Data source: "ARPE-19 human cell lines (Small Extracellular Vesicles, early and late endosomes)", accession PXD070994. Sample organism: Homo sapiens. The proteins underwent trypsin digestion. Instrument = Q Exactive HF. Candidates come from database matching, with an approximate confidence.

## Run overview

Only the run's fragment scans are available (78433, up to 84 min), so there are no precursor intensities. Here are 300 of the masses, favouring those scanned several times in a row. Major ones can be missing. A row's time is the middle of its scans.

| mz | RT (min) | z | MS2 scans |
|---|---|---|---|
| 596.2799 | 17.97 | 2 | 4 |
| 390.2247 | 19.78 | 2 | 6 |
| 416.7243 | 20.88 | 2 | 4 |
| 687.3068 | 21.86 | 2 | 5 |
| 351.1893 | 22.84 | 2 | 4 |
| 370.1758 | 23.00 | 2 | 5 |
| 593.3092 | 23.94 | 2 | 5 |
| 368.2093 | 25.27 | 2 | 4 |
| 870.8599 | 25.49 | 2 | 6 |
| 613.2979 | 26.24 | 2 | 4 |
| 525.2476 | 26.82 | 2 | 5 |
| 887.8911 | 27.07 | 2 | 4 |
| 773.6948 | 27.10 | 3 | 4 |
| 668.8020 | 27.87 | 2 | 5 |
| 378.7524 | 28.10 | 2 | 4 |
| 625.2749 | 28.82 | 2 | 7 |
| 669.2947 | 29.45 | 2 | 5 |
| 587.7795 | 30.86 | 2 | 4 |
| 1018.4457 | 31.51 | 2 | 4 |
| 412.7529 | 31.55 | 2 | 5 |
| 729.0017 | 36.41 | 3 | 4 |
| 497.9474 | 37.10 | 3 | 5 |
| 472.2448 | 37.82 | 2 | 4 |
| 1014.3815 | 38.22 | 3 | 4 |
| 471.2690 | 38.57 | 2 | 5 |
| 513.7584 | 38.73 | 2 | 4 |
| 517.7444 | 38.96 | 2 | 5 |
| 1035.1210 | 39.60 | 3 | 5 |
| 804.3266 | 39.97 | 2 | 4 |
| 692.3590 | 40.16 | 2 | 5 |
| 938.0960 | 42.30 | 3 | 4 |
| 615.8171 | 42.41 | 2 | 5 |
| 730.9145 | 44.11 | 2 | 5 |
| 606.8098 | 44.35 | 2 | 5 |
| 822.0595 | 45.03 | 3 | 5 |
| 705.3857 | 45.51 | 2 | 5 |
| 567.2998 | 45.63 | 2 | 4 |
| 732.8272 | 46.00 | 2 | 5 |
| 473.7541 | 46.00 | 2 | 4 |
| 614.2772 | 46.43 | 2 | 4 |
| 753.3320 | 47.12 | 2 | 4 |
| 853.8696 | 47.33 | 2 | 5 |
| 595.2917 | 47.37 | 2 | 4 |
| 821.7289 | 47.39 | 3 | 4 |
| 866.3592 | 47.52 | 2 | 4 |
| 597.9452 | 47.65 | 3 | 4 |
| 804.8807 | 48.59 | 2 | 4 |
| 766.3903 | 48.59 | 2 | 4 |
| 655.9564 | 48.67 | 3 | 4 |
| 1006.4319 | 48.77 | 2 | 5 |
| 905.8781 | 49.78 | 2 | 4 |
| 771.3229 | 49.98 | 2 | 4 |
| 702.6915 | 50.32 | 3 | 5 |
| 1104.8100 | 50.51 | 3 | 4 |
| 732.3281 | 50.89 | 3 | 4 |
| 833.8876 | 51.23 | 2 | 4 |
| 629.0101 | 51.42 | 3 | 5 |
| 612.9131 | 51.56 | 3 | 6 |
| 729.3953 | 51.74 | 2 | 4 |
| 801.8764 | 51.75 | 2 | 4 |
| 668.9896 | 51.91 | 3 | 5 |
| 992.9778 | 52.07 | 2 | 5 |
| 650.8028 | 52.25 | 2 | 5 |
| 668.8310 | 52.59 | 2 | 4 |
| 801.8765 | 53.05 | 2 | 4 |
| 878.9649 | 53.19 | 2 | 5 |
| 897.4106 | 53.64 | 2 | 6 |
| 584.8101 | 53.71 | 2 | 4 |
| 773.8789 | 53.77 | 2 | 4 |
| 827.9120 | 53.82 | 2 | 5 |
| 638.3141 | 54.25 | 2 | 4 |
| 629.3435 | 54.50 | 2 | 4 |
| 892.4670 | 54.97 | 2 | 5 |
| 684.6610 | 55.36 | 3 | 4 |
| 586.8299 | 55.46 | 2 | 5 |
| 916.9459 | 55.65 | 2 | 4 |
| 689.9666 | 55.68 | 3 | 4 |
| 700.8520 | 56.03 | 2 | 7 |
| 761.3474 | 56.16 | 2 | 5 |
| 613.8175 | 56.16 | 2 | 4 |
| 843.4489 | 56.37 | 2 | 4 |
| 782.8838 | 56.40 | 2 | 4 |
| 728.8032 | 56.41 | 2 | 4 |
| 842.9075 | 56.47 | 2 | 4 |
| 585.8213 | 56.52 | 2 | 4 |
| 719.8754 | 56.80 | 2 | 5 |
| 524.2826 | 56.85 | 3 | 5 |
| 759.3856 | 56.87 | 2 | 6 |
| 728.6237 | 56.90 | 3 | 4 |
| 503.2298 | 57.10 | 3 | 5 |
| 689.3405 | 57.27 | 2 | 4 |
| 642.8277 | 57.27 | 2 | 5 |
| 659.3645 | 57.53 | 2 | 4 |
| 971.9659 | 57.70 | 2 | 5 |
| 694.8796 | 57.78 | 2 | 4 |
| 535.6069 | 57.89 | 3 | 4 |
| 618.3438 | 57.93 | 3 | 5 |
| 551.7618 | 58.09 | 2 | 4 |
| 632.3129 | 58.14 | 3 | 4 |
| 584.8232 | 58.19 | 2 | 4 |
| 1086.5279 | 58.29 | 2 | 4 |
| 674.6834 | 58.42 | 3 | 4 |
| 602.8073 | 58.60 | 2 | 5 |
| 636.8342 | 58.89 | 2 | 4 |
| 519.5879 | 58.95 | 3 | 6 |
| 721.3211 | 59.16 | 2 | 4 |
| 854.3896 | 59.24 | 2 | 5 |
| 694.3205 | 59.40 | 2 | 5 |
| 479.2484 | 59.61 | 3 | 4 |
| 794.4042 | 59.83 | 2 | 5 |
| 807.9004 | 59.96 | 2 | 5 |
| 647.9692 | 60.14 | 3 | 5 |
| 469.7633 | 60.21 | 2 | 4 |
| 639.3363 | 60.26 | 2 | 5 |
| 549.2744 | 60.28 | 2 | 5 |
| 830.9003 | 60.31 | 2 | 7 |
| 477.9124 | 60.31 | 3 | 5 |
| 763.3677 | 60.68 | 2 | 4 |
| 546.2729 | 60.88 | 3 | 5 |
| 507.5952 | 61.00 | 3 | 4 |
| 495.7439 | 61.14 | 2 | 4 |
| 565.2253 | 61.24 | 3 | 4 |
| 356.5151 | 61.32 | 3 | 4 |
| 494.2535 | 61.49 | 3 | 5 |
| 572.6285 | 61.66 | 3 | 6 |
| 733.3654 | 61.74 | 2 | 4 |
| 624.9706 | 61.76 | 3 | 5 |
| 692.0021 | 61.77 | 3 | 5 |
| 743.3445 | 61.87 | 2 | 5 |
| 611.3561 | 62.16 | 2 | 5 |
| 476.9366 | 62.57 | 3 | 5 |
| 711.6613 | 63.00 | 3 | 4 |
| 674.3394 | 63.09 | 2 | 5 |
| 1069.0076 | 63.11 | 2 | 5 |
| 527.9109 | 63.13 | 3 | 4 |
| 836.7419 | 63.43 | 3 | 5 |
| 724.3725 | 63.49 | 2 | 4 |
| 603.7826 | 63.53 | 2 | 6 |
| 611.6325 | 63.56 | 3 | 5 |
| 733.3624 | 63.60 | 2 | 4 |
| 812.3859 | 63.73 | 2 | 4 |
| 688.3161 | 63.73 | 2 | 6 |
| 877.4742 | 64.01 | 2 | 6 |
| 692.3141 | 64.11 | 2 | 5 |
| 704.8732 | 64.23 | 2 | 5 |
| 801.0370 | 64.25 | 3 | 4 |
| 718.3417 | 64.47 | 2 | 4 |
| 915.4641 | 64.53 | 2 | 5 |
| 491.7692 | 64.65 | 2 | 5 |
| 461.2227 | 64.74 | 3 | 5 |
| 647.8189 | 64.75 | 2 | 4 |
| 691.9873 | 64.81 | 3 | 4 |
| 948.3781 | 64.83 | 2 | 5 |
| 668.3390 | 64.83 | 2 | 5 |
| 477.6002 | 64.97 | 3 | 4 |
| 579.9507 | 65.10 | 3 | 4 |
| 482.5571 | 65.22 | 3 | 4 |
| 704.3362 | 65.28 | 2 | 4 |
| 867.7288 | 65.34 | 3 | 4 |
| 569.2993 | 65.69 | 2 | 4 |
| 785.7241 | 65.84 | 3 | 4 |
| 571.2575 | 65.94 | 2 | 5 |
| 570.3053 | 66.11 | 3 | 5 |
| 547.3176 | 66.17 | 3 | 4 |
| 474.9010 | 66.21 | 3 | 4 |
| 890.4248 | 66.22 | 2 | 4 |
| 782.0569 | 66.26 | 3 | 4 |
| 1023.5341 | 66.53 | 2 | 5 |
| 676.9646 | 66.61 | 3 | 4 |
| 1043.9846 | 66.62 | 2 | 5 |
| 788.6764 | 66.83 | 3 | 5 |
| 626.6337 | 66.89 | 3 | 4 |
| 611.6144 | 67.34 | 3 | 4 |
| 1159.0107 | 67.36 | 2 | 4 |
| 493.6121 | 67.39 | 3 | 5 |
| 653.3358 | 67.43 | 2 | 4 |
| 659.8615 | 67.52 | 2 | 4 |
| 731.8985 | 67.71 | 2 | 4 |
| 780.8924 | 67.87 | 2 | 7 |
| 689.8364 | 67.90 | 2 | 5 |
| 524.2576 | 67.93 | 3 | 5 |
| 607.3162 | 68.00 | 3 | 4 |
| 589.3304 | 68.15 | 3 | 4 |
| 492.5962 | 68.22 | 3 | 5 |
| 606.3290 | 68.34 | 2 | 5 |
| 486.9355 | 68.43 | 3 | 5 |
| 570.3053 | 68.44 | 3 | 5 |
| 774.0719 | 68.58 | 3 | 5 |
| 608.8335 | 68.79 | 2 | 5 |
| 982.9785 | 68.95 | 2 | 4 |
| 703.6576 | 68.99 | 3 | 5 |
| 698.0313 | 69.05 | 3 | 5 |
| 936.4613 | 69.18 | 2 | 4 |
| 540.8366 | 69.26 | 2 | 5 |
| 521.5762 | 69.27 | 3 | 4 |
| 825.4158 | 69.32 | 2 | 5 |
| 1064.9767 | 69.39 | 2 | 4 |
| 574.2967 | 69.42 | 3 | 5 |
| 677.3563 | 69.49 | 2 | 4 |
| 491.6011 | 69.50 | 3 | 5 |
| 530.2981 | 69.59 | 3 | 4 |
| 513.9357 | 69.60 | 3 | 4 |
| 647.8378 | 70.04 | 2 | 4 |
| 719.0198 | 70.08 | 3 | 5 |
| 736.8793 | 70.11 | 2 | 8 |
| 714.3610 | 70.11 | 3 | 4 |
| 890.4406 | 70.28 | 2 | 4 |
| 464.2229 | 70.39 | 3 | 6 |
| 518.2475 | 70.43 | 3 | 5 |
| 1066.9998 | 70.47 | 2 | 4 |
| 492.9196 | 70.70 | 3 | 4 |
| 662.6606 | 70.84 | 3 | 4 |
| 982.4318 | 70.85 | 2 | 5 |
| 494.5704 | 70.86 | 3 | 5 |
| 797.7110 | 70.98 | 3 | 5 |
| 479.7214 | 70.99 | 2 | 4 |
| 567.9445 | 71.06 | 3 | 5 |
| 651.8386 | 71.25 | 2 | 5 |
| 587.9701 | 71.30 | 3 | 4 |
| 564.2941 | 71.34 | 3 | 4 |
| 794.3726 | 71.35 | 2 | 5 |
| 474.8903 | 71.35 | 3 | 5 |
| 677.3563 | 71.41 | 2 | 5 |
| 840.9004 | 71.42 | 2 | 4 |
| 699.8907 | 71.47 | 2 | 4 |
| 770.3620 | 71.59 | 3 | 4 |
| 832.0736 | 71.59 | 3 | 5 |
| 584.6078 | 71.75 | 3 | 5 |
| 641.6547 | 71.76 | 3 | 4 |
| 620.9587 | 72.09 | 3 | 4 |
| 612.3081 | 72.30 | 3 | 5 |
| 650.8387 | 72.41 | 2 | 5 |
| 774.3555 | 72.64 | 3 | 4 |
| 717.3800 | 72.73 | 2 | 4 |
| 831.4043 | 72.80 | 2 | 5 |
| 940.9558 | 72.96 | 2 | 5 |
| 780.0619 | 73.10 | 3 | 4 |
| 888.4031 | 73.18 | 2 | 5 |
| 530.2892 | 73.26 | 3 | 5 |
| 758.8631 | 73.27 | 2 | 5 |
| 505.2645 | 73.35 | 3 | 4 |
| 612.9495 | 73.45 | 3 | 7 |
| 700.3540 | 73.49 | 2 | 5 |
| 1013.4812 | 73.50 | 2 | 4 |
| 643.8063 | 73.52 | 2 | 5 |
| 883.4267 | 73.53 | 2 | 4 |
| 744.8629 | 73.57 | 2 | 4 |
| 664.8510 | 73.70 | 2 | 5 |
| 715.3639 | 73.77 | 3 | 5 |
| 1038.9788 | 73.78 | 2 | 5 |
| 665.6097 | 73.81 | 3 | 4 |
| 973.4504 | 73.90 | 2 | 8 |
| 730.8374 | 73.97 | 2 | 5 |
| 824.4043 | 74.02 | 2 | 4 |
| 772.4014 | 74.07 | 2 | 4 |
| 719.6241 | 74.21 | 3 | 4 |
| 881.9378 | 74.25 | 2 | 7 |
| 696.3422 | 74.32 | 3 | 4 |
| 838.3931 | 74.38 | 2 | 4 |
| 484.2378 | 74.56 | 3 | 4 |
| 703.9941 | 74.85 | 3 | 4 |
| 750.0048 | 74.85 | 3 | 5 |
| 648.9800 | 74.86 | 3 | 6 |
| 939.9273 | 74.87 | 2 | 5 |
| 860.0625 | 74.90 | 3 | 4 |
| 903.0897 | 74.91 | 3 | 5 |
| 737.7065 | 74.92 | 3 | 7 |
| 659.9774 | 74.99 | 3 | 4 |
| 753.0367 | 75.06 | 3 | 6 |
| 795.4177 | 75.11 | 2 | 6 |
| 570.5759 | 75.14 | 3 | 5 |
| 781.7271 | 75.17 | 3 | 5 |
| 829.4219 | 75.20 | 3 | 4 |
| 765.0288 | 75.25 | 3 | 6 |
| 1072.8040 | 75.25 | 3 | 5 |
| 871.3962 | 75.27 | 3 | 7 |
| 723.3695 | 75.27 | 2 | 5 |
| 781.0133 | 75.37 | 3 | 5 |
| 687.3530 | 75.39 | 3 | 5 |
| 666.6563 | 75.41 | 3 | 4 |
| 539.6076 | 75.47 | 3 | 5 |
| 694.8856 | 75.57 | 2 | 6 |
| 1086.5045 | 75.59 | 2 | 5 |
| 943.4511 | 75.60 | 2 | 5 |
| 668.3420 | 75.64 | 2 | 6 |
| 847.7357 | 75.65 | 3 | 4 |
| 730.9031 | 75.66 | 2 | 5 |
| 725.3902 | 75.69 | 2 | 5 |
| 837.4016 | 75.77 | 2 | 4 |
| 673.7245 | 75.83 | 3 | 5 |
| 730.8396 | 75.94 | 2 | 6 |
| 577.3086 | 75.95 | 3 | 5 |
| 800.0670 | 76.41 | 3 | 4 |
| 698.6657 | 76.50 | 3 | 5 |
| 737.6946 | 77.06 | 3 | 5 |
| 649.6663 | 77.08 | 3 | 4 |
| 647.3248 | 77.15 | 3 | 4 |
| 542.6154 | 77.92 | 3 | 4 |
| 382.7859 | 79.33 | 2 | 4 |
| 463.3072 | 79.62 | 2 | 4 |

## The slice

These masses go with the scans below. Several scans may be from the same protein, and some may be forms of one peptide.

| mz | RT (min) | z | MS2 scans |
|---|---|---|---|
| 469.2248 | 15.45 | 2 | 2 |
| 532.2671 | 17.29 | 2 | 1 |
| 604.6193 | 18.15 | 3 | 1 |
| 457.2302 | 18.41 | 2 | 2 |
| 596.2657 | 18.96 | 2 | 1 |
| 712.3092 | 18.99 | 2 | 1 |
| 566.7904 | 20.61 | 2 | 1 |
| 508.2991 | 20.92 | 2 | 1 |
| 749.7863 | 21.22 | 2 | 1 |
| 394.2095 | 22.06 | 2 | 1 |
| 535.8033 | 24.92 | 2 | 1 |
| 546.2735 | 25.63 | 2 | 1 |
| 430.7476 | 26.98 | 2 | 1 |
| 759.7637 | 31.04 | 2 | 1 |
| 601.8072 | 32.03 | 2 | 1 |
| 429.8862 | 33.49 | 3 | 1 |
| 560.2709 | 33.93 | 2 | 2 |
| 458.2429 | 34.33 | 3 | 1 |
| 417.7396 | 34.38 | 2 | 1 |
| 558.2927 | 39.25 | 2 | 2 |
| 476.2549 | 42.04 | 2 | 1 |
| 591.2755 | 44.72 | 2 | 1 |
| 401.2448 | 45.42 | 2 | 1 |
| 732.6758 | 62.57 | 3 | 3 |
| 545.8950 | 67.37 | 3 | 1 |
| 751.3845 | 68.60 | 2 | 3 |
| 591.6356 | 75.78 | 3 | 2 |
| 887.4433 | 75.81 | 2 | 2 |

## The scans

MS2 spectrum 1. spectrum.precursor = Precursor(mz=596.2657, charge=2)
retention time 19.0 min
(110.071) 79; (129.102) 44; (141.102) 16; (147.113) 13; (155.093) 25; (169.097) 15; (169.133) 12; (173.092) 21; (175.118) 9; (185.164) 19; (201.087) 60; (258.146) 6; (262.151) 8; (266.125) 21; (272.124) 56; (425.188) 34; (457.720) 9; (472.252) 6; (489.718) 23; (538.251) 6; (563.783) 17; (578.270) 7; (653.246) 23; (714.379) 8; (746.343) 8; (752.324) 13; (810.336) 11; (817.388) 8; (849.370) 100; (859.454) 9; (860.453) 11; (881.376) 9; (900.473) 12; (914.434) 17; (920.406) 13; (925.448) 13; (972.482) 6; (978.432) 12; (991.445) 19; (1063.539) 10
Plausible peptides:
* AEAAPVC[+57.0215]C[+57.0215]SAR (99%)
Labelled peaks: 141.102 internal-AP-28, 169.097 internal-AP, 173.092 a2, 175.118 y1, 201.087 b2, 272.124 b3, 425.188 y7^2, 653.246 y5, 752.324 y6, 849.370 y7, 920.406 y8, 991.445 y9

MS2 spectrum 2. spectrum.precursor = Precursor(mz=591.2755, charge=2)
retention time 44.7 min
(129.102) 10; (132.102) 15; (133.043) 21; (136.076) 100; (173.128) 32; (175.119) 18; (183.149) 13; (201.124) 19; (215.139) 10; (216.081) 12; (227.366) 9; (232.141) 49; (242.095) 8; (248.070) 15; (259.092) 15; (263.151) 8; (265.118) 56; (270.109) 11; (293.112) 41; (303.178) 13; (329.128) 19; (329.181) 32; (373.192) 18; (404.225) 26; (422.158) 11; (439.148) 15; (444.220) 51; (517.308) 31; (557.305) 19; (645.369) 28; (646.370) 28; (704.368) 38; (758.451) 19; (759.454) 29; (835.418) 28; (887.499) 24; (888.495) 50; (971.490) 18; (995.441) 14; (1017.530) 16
Plausible peptides:
* VSC[+57.0215]MFIPDGR (99%)
Labelled peaks: 133.043 immonium C(cam), 175.119 y1, 232.141 y2, 270.109 internal-PDG, 329.128 b3-18, 439.148 internal-C[+57.0215]MF, 444.220 y4, 557.305 y5, 704.368 y6, 835.418 y7, 995.441 y8
Looks chimeric with: YEELQITAGR/2 at m/z 590.30, with 293.112 b2, 303.178 y3, 404.225 y4, 422.158 b3, 517.308 y5, 645.369 y6, 758.451 y7, 887.499 y8

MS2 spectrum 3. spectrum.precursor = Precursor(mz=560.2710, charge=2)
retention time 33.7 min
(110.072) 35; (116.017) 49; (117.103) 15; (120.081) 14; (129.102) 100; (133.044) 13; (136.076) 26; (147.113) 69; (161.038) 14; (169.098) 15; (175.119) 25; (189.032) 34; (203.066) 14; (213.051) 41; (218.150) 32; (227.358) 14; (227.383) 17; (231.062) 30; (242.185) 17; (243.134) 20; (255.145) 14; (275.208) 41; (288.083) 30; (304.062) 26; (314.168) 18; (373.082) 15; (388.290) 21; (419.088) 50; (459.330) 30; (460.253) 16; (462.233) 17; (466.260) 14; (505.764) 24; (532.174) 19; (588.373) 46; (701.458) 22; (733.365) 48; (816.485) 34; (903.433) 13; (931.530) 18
Plausible peptides:
* [+27.9949]-C[+57.0215]DDLEALKK (90%)
Labelled peaks: 129.102 y1-18, 133.044 immonium C(cam), 147.113 y1, 161.038 a1, 189.032 b1, 275.208 y2, 304.062 b2, 388.290 y3, 419.088 b3, 459.330 y4, 466.260 y8^2, 532.174 b4, 588.373 y5, 701.458 y6, 816.485 y7

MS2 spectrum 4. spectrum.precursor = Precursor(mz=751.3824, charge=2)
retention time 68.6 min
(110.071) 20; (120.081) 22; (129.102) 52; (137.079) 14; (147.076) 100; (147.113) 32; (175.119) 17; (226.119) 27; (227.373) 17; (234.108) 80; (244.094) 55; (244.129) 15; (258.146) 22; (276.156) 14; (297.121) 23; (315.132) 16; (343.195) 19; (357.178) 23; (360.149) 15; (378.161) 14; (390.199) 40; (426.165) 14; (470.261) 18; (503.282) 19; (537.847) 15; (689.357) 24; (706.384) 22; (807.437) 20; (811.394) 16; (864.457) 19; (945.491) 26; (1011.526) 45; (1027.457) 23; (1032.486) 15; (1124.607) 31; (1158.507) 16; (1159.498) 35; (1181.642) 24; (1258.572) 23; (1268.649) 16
Plausible peptides:
* GGELLVHTGFLGSSQ (99%)
Labelled peaks: 110.071 immonium H, 120.081 immonium F, 147.076 y1, 234.108 y2, 244.094 b3, 258.146 internal-LGS, 357.178 b4, 360.149 y4-18, 378.161 y4, 470.261 b5, 706.384 b7, 807.437 b8, 864.457 b9, 1011.526 b10, 1124.607 b11, 1181.642 b12, 1268.649 b13

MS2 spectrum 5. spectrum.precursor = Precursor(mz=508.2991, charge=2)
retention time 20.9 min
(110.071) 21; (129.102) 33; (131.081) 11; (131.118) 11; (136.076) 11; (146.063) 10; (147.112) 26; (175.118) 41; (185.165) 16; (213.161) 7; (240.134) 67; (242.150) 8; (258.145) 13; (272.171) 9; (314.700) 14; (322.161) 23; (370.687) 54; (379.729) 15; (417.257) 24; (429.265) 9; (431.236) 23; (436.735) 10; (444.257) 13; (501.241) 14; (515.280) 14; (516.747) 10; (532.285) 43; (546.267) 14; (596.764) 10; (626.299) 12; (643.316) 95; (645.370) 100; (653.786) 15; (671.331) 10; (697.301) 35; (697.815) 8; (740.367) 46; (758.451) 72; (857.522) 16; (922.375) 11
Plausible peptides:
* GTVIIDNKR (99%)
Labelled peaks: 131.081 a2, 175.118 y1, 185.165 internal-VI-28, 213.161 internal-VI, 240.134 b3-18, 258.145 b3, 379.729 y6^2, 417.257 y3, 429.265 y7^2, 532.285 y4, 645.370 y5, 758.451 y6, 857.522 y7

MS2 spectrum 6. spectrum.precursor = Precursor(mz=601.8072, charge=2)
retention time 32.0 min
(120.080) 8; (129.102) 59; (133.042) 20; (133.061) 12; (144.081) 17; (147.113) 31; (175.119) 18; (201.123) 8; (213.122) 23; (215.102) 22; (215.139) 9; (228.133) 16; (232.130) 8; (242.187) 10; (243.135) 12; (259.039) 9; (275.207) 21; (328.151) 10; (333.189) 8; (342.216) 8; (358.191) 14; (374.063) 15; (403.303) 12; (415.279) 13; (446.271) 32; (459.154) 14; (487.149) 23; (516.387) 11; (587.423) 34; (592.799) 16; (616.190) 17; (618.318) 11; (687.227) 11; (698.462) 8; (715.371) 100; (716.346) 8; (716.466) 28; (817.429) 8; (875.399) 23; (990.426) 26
Plausible peptides:
* C[+39.9949]DDLEALKKK (75%)
Labelled peaks: 129.102 y1-18, 147.113 y1, 259.039 b2, 275.207 y2, 374.063 b3, 403.303 y3, 415.279 y7^2, 459.154 a4, 487.149 b4, 516.387 y4, 587.423 y5, 592.799 prec-18^2, 616.190 b5, 687.227 b6, 698.462 y6-18, 716.466 y6

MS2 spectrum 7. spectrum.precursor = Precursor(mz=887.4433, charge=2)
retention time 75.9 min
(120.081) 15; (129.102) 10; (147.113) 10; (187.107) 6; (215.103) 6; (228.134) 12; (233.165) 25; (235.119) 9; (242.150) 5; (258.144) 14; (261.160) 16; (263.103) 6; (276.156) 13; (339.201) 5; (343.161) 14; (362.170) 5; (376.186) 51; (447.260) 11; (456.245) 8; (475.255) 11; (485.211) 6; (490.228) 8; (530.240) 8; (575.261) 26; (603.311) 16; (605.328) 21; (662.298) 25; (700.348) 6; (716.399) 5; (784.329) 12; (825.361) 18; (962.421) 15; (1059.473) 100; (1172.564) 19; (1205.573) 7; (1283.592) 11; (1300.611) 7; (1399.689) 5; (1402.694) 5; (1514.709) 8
Plausible peptides:
* GGELLVHTGFLGSSQ[+0.9840]DR (45%)
Labelled peaks: 120.081 immonium F, 700.348 y13-18^2, 1205.573 y11, 1399.689 y13-18

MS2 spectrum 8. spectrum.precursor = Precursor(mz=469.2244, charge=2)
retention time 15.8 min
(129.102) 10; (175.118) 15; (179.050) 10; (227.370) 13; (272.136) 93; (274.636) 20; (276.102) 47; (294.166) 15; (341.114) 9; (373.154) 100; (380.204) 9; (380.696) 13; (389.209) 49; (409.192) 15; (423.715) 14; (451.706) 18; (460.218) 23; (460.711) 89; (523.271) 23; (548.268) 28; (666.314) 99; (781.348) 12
Plausible peptides:
* RDHRPPC[+57.0215] (99%)
Labelled peaks: 179.050 y1, 272.136 b2, 274.636 b4-17^2, 276.102 y2, 294.166 internal-HR, 373.154 y3, 380.204 b6^2, 409.192 b3, 460.218 prec-18^2, 460.711 prec-17^2, 548.268 b4-17, 666.314 y5, 781.348 y6

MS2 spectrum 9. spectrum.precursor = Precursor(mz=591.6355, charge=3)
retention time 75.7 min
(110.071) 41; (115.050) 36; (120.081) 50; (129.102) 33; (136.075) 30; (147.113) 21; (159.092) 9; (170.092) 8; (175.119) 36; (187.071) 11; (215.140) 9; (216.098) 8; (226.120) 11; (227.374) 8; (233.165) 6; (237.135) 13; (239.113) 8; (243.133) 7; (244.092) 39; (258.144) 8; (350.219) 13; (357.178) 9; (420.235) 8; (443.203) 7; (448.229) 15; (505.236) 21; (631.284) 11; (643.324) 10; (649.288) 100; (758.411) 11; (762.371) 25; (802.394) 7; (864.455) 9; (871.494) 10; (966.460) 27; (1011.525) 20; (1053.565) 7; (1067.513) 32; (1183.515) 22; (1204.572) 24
Against scan 4, the neutral mass is about 271.13 Da heavier. Recurring here: that scan's b3, b4, b9 and b10. Moved by the same mass: scan 4's y2 to 505.236 (y4 here), y4 to 649.288 (y6 here).
Plausible peptides:
* GGELLVHTGFLGSSQDR (99%)
Labelled peaks: 110.071 immonium H, 115.050 b2, 120.081 immonium F, 175.119 y1, 187.071 internal-GE, 215.140 internal-EL-28, 216.098 a3, 237.135 internal-VH, 239.113 internal-HT, 243.133 internal-EL, 244.092 b3, 258.144 internal-LGS, 350.219 internal-LVH, 357.178 b4, 443.203 internal-HTGF, 505.236 y4, 631.284 y6-18, 643.324 y12-18^2, 649.288 y6, 762.371 y7, 864.455 b9, 966.460 y9, 1011.525 b10, 1067.513 y10, 1204.572 y11

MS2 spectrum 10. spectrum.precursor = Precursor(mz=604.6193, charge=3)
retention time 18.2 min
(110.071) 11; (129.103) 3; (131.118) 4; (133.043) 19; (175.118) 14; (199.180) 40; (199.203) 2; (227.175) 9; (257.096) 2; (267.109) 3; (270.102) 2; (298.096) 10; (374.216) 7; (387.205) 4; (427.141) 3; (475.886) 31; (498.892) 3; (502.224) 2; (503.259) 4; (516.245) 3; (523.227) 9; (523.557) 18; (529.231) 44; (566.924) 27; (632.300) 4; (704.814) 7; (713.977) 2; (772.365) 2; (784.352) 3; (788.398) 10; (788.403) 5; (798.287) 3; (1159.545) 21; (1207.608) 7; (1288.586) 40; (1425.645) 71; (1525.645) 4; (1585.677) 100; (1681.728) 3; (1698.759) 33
Plausible peptides:
* ILC[+57.0215]HEQQDREEAQR (99%)
Labelled peaks: 110.071 immonium H, 133.043 immonium C(cam), 175.118 y1, 199.180 a2, 227.175 b2, 267.109 internal-HE, 270.102 internal-C[+57.0215]H-28, 298.096 internal-C[+57.0215]H, 374.216 y3, 387.205 b3, 427.141 internal-C[+57.0215]HE, 475.886 y11^3, 503.259 y4, 516.245 y8^2, 523.227 internal-HEQQ, 529.231 y12^3, 566.924 y13^3, 632.300 y5, 704.814 y11-17^2, 788.403 y6, 1159.545 y9, 1288.586 y10, 1425.645 y11, 1585.677 y12, 1681.728 y13-17, 1698.759 y13

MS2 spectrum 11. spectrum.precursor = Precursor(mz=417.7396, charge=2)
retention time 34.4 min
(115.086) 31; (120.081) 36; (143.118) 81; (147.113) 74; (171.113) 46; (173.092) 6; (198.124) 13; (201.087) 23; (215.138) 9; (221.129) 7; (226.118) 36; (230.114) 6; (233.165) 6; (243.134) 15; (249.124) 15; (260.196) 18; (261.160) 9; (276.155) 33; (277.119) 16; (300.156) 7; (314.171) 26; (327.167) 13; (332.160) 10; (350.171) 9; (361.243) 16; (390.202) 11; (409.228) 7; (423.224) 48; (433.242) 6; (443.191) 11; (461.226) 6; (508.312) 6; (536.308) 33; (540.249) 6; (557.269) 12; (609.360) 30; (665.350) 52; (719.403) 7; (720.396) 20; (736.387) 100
Plausible peptides:
* PQTFTLK (98%)
Labelled peaks: 120.081 immonium F, 147.113 y1, 198.124 a2, 226.118 b2, 260.196 y2, 327.167 b3, 332.160 internal-TFT-18, 350.171 internal-TFT, 361.243 y3, 409.228 prec-17^2, 508.312 y4, 557.269 b5-18, 609.360 y5, 719.403 y6-18, 720.396 y6-17

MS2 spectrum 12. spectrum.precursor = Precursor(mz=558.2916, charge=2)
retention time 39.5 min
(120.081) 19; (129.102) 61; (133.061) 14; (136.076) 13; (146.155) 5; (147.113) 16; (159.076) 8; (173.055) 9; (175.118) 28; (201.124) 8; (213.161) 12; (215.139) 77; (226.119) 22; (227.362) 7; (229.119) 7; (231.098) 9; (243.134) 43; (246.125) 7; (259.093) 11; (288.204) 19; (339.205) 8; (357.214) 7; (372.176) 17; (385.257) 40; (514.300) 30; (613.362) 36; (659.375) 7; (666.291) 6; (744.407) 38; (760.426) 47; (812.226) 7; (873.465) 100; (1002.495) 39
Plausible peptides:
* IEEMVEPLR (99%)
Labelled peaks: 175.118 y1, 201.124 internal-VE-28, 215.139 a2, 229.119 internal-VE, 231.098 internal-EE-28, 243.134 b2, 259.093 internal-EE, 288.204 y2, 372.176 b3, 385.257 y3, 514.300 y4, 613.362 y5, 744.407 y6, 873.465 y7, 1002.495 y8

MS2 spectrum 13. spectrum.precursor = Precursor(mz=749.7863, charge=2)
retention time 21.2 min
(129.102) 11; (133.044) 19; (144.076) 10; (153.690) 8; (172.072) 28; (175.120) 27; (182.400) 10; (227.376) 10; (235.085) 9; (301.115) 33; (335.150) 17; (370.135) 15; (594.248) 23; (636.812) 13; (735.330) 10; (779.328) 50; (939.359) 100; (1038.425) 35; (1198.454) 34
Plausible peptides:
* NGEC[+57.0215]VC[+57.0215]GQC[+57.0215]VC[+57.0215]R (99%)
Labelled peaks: 133.044 immonium C(cam), 144.076 a2, 172.072 b2, 175.120 y1, 301.115 b3, 335.150 y2, 594.248 y4, 779.328 y6, 939.359 y7, 1038.425 y8, 1198.454 y9

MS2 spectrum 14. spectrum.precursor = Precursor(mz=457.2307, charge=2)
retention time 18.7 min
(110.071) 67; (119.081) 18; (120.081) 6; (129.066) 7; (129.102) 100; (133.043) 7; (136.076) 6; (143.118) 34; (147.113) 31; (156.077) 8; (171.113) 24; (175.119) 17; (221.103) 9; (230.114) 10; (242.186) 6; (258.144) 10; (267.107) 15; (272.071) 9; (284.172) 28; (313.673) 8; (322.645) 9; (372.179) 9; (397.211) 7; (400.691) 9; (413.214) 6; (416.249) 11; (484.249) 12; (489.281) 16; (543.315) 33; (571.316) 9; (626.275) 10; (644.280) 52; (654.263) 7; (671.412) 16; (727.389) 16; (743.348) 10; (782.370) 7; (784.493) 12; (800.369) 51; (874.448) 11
Plausible peptides:
* LGVC[+57.0215]AEHK (99%)
Labelled peaks: 110.071 immonium H, 129.102 y1-18, 133.043 immonium C(cam), 143.118 a2, 147.113 y1, 171.113 b2, 242.186 a3, 267.107 internal-EH, 284.172 y2, 322.645 y5^2, 372.179 y6^2, 400.691 y7^2, 413.214 y3, 484.249 y4, 626.275 y5-18, 644.280 y5, 743.348 y6, 800.369 y7

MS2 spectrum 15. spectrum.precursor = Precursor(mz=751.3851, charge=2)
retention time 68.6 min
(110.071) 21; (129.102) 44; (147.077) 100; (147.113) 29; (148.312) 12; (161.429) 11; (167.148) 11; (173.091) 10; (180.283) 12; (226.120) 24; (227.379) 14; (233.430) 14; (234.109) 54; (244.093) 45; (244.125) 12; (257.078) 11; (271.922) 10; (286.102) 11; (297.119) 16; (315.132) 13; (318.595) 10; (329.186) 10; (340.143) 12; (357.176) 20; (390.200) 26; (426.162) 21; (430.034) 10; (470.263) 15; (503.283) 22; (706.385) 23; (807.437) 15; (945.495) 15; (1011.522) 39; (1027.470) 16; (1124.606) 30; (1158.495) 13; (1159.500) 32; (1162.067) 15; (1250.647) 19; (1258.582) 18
The same precursor as scan 4 and at about the same time. Recurring here: that scan's b4, b5, b7, b8, b10, b11, y1 and y2.
Plausible peptides:
* GGELLVHTGFLGSSQ (99%)
Labelled peaks: 110.071 immonium H, 147.077 y1, 234.109 y2, 244.093 b3, 357.176 b4, 470.263 b5, 706.385 b7, 807.437 b8, 1011.522 b10, 1124.606 b11, 1250.647 b13-18

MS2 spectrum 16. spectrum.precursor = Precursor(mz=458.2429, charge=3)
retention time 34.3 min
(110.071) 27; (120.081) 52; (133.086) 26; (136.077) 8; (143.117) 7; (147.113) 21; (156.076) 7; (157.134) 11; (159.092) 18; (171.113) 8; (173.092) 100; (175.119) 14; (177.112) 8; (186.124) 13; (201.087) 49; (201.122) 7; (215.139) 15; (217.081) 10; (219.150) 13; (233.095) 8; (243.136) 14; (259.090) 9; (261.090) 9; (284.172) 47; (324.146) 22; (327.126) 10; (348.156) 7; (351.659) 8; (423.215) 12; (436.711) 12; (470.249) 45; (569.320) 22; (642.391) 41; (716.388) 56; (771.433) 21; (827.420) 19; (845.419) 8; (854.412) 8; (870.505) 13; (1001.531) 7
Compared with scan 12, the neutral mass is about 257.14 Da heavier. Shared peaks include scan 12's b2. Moved by the same mass: scan 12's y3 to 642.391 (y5 here), y4 to 771.433 (y6 here), y5 to 870.505 (y7 here), y6 to 1001.531 (y8 here).
Plausible peptides:
* IEEMVEPLREK (99%)
Labelled peaks: 147.113 y1, 215.139 a2, 243.136 b2, 642.391 y5, 771.433 y6, 870.505 y7, 1001.531 y8
Looks chimeric with: AEFVWHK/2 at m/z 458.74, with 201.087 b2, 284.172 y2, 348.156 b3, 470.249 y3, 569.320 y4, 716.388 y5

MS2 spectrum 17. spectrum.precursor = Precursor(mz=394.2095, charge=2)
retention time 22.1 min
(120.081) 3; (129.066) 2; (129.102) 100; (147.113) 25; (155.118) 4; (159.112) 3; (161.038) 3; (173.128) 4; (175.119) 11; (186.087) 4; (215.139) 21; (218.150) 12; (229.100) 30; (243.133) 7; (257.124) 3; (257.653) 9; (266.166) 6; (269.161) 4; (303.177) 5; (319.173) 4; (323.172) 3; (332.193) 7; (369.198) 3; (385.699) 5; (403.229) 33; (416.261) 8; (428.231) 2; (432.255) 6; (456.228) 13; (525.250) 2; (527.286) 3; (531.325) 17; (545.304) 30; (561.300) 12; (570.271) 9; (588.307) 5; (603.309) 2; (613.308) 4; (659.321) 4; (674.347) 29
Plausible peptides:
* C[+39.9949]LKANAK (75%)
Labelled peaks: 129.102 y1-18, 147.113 y1, 218.150 y2, 229.100 a2, 257.124 internal-ANA, 257.653 y5-17^2, 266.166 y5^2, 332.193 y3, 385.699 prec-17^2, 403.229 y4, 428.231 a4, 456.228 b4, 531.325 y5, 570.271 b5

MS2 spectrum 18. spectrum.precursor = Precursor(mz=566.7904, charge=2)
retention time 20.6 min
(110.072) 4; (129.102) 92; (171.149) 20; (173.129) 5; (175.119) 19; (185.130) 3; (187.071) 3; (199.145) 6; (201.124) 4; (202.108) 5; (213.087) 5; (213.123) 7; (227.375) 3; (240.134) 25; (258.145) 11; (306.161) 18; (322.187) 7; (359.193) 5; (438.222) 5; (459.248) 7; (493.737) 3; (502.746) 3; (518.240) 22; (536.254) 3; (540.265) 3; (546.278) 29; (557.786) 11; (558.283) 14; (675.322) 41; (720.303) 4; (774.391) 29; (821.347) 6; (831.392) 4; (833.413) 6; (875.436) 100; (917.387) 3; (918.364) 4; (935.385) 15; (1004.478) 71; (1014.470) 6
Plausible peptides:
* KETVESHFR (99%)
Labelled peaks: 110.072 immonium H, 173.129 internal-TV-28, 175.119 y1, 201.124 internal-TV, 240.134 b2-18, 258.145 b2, 322.187 y2, 359.193 b3, 438.222 y7^2, 459.248 y3, 493.737 y8-18^2, 502.746 y8^2, 546.278 y4, 557.786 prec-18^2, 558.283 prec-17^2, 675.322 y5, 774.391 y6, 875.436 y7, 1004.478 y8

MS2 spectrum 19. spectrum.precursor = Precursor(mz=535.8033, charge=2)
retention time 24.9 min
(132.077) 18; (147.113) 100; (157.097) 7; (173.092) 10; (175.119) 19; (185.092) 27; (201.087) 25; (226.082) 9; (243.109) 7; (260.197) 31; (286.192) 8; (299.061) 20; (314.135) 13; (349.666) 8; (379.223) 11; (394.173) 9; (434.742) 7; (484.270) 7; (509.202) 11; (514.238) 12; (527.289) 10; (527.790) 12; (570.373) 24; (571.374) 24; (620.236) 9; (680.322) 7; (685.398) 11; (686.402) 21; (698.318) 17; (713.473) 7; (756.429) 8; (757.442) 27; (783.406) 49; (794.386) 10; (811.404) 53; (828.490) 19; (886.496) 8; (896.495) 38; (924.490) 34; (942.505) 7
Plausible peptides:
* NQDRPSLLK (99%)
Labelled peaks: 147.113 y1, 157.097 internal-PS-28, 185.092 internal-PS, 226.082 b2-17, 243.109 b2, 260.197 y2, 349.666 b6^2, 514.238 b4, 527.289 prec-17^2, 527.790 prec-17^2 M+1, 698.318 b6, 713.473 y6, 783.406 a7, 794.386 b7-17, 811.404 b7, 828.490 y7, 896.495 a8, 924.490 b8

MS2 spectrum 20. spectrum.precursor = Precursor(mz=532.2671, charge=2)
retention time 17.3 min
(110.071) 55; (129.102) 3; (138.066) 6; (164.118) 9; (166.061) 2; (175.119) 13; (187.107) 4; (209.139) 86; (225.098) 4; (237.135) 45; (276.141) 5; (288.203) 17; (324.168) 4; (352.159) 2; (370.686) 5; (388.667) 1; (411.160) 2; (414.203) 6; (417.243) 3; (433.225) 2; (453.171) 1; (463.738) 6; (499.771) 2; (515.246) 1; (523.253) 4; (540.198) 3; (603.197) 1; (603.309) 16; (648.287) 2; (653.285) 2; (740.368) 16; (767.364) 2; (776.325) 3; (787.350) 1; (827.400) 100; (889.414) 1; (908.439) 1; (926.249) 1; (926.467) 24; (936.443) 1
Plausible peptides:
* HVSHGEELR (99%)
Labelled peaks: 110.071 immonium H, 175.119 y1, 187.107 internal-VS, 209.139 a2, 225.098 internal-SH, 237.135 b2, 288.203 y2, 324.168 b3, 370.686 y6^2, 388.667 b7^2, 411.160 internal-SHGE, 414.203 y7^2, 417.243 y3, 453.171 internal-HGEE, 463.738 y8^2, 603.309 y5, 740.368 y6, 776.325 b7, 827.400 y7, 889.414 b8, 926.467 y8

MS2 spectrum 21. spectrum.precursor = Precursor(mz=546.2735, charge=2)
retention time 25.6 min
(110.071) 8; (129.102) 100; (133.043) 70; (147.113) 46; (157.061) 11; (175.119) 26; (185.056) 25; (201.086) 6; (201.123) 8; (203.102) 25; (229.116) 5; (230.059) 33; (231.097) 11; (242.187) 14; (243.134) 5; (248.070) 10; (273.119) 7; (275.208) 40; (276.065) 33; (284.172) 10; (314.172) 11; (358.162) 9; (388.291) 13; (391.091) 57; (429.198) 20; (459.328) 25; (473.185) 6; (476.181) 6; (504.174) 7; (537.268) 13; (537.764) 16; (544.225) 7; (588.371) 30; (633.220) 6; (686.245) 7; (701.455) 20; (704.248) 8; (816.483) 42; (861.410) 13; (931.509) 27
Compared with scan 3, this peptide measures about 27.99 Da lighter. Recurring here: scan 3's y1, y2, y3, y4, y5, y6 and y7. Shifted by that mass: that scan's b2 to 276.065, b3 to 391.091, b4 to 504.174.
Plausible peptides:
* C[+57.0215]DDLEALKK (99%)
Labelled peaks: 129.102 y1-18, 133.043 a1, 147.113 y1, 201.086 internal-EA, 201.123 internal-DL-28, 229.116 internal-DL, 242.187 internal-LK, 243.134 internal-LE, 248.070 a2, 275.208 y2, 276.065 b2, 314.172 internal-LEA, 358.162 internal-DLE, 388.291 y3, 391.091 b3, 429.198 internal-DLEA, 459.328 y4, 473.185 internal-DDLE, 476.181 a4, 504.174 b4, 537.268 prec-18^2, 537.764 prec-17^2, 588.371 y5, 633.220 b5, 686.245 b6-18, 701.455 y6, 704.248 b6, 816.483 y7, 931.509 y8

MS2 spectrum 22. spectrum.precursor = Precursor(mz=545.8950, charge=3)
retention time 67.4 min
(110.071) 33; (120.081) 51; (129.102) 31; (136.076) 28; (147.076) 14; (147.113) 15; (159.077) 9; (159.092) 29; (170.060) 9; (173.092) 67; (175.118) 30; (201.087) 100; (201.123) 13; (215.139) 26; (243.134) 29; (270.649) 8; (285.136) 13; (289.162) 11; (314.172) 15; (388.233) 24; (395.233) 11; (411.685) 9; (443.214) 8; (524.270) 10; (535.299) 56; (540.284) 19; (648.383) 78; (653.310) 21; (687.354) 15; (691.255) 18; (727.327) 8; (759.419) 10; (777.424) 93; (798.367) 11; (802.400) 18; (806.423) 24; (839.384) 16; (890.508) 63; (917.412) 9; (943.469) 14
Plausible peptides:
* C[+39.9949]DRFEFEC[+57.0215]HQPK (35%)
Labelled peaks: 110.071 immonium H, 120.081 immonium F, 129.102 y1-18, 147.113 y1, 691.255 b5, 798.367 y6

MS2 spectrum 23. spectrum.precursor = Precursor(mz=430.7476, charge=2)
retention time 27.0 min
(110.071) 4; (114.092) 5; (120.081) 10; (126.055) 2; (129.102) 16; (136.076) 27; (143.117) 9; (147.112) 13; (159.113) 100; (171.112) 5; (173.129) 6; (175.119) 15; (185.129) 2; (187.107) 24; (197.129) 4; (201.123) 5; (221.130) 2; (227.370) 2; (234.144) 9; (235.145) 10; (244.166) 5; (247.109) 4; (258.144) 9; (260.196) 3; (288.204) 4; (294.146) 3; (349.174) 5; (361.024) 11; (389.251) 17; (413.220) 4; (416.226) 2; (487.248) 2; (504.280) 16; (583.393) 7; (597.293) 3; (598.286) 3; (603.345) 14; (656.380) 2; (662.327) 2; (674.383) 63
Plausible peptides:
* SVAVDTLR (90%)
Labelled peaks: 143.117 internal-VA-28, 159.113 a2, 171.112 internal-VA, 175.119 y1, 187.107 b2, 258.144 b3, 288.204 y2, 389.251 y3, 487.248 y4-17, 504.280 y4, 603.345 y5, 656.380 y6-18, 674.383 y6

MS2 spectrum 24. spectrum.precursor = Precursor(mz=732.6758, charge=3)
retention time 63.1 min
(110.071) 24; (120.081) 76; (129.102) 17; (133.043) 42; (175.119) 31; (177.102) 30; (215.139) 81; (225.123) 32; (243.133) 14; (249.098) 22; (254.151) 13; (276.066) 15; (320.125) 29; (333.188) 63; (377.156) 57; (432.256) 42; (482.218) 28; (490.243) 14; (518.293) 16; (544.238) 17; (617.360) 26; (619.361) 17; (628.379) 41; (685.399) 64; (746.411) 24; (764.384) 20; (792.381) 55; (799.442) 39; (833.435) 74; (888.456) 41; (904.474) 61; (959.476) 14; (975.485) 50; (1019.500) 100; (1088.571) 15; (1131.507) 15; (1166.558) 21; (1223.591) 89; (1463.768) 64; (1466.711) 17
Plausible peptides:
* NMVHPNVIC[+57.0215]DGC[+57.0215]NGPVVGTR (99%)
Labelled peaks: 110.071 immonium H, 133.043 immonium C(cam), 175.119 y1, 254.151 internal-GPV, 333.188 y3, 432.256 y4, 482.218 b4, 628.379 y6, 685.399 y7, 764.384 a7, 792.381 b7, 799.442 y8, 959.476 y9
Looks chimeric with: ELGFDASEVELTR/2 at m/z 733.36, with 243.133 b2, 518.293 y4, 617.360 y5, 833.435 y7, 904.474 y8, 1019.500 y9, 1223.591 y11

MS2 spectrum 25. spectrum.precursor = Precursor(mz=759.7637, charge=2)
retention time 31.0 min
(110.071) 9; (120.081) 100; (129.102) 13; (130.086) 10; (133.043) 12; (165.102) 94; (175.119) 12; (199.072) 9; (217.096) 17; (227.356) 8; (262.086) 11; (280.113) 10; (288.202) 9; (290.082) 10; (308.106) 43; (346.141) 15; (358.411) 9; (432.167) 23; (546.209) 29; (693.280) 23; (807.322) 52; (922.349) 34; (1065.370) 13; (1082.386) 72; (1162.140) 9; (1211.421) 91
Plausible peptides:
* FC[+57.0215]EC[+57.0215]DNFNC[+57.0215]D[-18.0106]R (90%)
Labelled peaks: 120.081 immonium F, 133.043 immonium C(cam), 175.119 y1, 262.086 internal-C[+57.0215]E-28, 280.113 a2, 290.082 internal-C[+57.0215]E, 308.106 b2, 432.167 y3, 546.209 y4, 693.280 y5, 807.322 y6, 922.349 y7, 1082.386 y8, 1211.421 y9

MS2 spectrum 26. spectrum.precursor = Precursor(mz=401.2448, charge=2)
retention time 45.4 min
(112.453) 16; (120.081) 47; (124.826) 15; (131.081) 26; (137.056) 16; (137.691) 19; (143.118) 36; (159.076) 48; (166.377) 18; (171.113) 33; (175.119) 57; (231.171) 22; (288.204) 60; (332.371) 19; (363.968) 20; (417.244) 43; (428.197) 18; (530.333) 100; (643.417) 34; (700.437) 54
Plausible peptides:
* TGLLELR (90%)
* TGILELR (10%)
The I/L forms fit the peaks equally well.
Labelled peaks for the first candidate: 131.081 a2, 143.118 internal-GL-28, 159.076 b2, 171.113 internal-GL, 175.119 y1, 288.204 y2, 417.244 y3, 530.333 y4, 643.417 y5, 700.437 y6

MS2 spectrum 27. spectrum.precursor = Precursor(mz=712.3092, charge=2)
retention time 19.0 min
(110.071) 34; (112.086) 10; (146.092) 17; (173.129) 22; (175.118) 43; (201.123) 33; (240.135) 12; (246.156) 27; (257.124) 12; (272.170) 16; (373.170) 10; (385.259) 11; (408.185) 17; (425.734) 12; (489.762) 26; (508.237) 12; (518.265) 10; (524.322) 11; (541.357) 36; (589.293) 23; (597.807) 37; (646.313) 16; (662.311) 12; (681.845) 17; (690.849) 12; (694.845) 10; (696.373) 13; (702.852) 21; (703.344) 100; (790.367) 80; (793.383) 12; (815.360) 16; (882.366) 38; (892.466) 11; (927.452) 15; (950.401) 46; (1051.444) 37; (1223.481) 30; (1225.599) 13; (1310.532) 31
Plausible peptides:
* ISGDTC[+57.0215]SGGDVEAR (99%)
Labelled peaks: 112.086 immonium R-17, 173.129 a2, 175.118 y1, 201.123 b2, 240.135 b3-18, 246.156 y2, 373.170 b4, 589.293 y5, 646.313 y6, 790.367 y8, 950.401 y9, 1051.444 y10, 1223.481 y12, 1310.532 y13

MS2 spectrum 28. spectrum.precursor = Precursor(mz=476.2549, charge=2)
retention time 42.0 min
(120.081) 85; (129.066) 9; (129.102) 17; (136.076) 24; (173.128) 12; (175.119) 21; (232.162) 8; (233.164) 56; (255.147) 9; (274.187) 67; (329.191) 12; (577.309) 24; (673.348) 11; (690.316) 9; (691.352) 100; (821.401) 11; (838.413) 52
Plausible peptides:
* IFNTFGPR (95%)
Labelled peaks: 120.081 immonium F, 175.119 y1, 233.164 a2, 255.147 y2-17, 329.191 y3, 577.309 y5, 673.348 y6-18, 691.352 y6, 821.401 y7-17, 838.413 y7

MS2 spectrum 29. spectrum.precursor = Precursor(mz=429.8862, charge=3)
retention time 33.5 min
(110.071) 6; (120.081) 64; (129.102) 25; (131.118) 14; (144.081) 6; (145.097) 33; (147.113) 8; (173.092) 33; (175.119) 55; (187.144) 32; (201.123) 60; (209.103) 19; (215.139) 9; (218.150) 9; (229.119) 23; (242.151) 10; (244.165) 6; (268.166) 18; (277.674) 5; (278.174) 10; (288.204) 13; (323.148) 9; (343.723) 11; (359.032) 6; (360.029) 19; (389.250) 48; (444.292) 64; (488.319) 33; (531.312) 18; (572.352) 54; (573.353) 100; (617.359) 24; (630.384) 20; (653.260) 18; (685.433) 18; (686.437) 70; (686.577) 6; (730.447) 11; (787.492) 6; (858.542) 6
Plausible peptides:
* AHNTNDFVTLR (99%)
Labelled peaks: 110.071 immonium H, 120.081 immonium F, 175.119 y1, 209.103 b2, 288.204 y2, 323.148 b3, 389.250 y3, 488.319 y4, 653.260 b6

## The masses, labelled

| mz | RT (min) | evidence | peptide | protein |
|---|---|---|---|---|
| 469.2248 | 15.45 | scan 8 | RDHRPPC[+57.0215] | SQSTM1 |
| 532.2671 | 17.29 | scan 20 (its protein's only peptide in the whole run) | HVSHGEELR | PODXL2 (rests on one peptide) |
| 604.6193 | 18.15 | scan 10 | ILC[+57.0215]HEQQDREEAQR | STK16 |
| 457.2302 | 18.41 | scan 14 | LGVC[+57.0215]AEHK | ITGB1 |
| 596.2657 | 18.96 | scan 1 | AEAAPVC[+57.0215]C[+57.0215]SAR | SLC17A5 |
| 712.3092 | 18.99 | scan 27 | ISGDTC[+57.0215]SGGDVEAR | SORL1 |
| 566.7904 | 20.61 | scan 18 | KETVESHFR | TMEM63A |
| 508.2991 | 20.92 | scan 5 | GTVIIDNKR | STK16 |
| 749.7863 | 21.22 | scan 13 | NGEC[+57.0215]VC[+57.0215]GQC[+57.0215]VC[+57.0215]R | ITGB1 |
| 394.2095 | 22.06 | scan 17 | C[+39.9949]LKANAK (uncertain) | ITGB1, if the peptide is right |
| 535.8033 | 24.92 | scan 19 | NQDRPSLLK | CERS2 |
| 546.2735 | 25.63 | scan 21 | C[+57.0215]DDLEALKK | ITGB1 |
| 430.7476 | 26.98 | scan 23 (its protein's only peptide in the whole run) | SVAVDTLR | RNFT2 (rests on one peptide) |
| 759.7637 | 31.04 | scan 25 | FC[+57.0215]EC[+57.0215]DNFNC[+57.0215]D[-18.0106]R | ITGB1 |
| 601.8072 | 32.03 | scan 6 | C[+39.9949]DDLEALKKK (uncertain) | ITGB1, if the peptide is right |
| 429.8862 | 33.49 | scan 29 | AHNTNDFVTLR | SORL1 |
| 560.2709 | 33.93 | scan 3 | [+27.9949]-C[+57.0215]DDLEALKK | ITGB1 |
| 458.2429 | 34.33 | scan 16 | IEEMVEPLREK | UXS1 |
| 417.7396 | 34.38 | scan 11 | PQTFTLK | ITGB1 |
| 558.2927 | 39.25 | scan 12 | IEEMVEPLR | UXS1 |
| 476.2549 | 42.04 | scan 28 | IFNTFGPR | UXS1 |
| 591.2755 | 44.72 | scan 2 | VSC[+57.0215]MFIPDGR | TXNIP |
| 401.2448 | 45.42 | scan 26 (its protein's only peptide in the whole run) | TGLLELR | SNTA1 (or a close relative) (rests on one peptide) |
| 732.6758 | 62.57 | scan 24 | NMVHPNVIC[+57.0215]DGC[+57.0215]NGPVVGTR | SQSTM1 |
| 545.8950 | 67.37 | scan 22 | C[+39.9949]DRFEFEC[+57.0215]HQPK (only a guess) | SORL1, if the peptide is right |
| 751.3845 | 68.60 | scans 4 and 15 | GGELLVHTGFLGSSQ | AGTRAP |
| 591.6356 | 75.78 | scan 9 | GGELLVHTGFLGSSQDR | AGTRAP |
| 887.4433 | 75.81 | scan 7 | GGELLVHTGFLGSSQ[+0.9840]DR (only a guess) | AGTRAP, if the peptide is right |

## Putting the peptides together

- Scans 3, 11, 13, 14, 21 and 25: 5 peptides of Integrin beta-1 (ITGB1, P05556). These scans cover residues 64-72, 128-134, 528-539, 552-562 and 637-644 of its 798 residues. Scans 6 and 17 may belong here too.
- Scans 4, 9 and 15: 2 peptides of Type-1 angiotensin II receptor-associated protein (AGTRAP, Q6RW13). These scans cover residues 114-130 of its 159 residues. Scan 7 may belong here too.
- Scans 5 and 10: 2 peptides of Serine/threonine-protein kinase 16 (STK16, O75716). These scans cover residues 11-19 and 51-64 of its 305 residues.
- Scans 8 and 24: 2 peptides of Sequestosome-1 (SQSTM1, Q13501). These scans cover residues 107-113 and 120-139 of its 440 residues.
- Scans 12, 16 and 28: 3 peptides of UDP-glucuronic acid decarboxylase 1 (UXS1, Q8NBZ7). These scans cover residues 55-65 and 258-265 of its 420 residues.
- Scans 27 and 29: 2 peptides of Sortilin-related receptor (SORL1, Q92673). These scans cover residues 731-744 and 1635-1645 of its 2214 residues. Scan 22 may belong here too.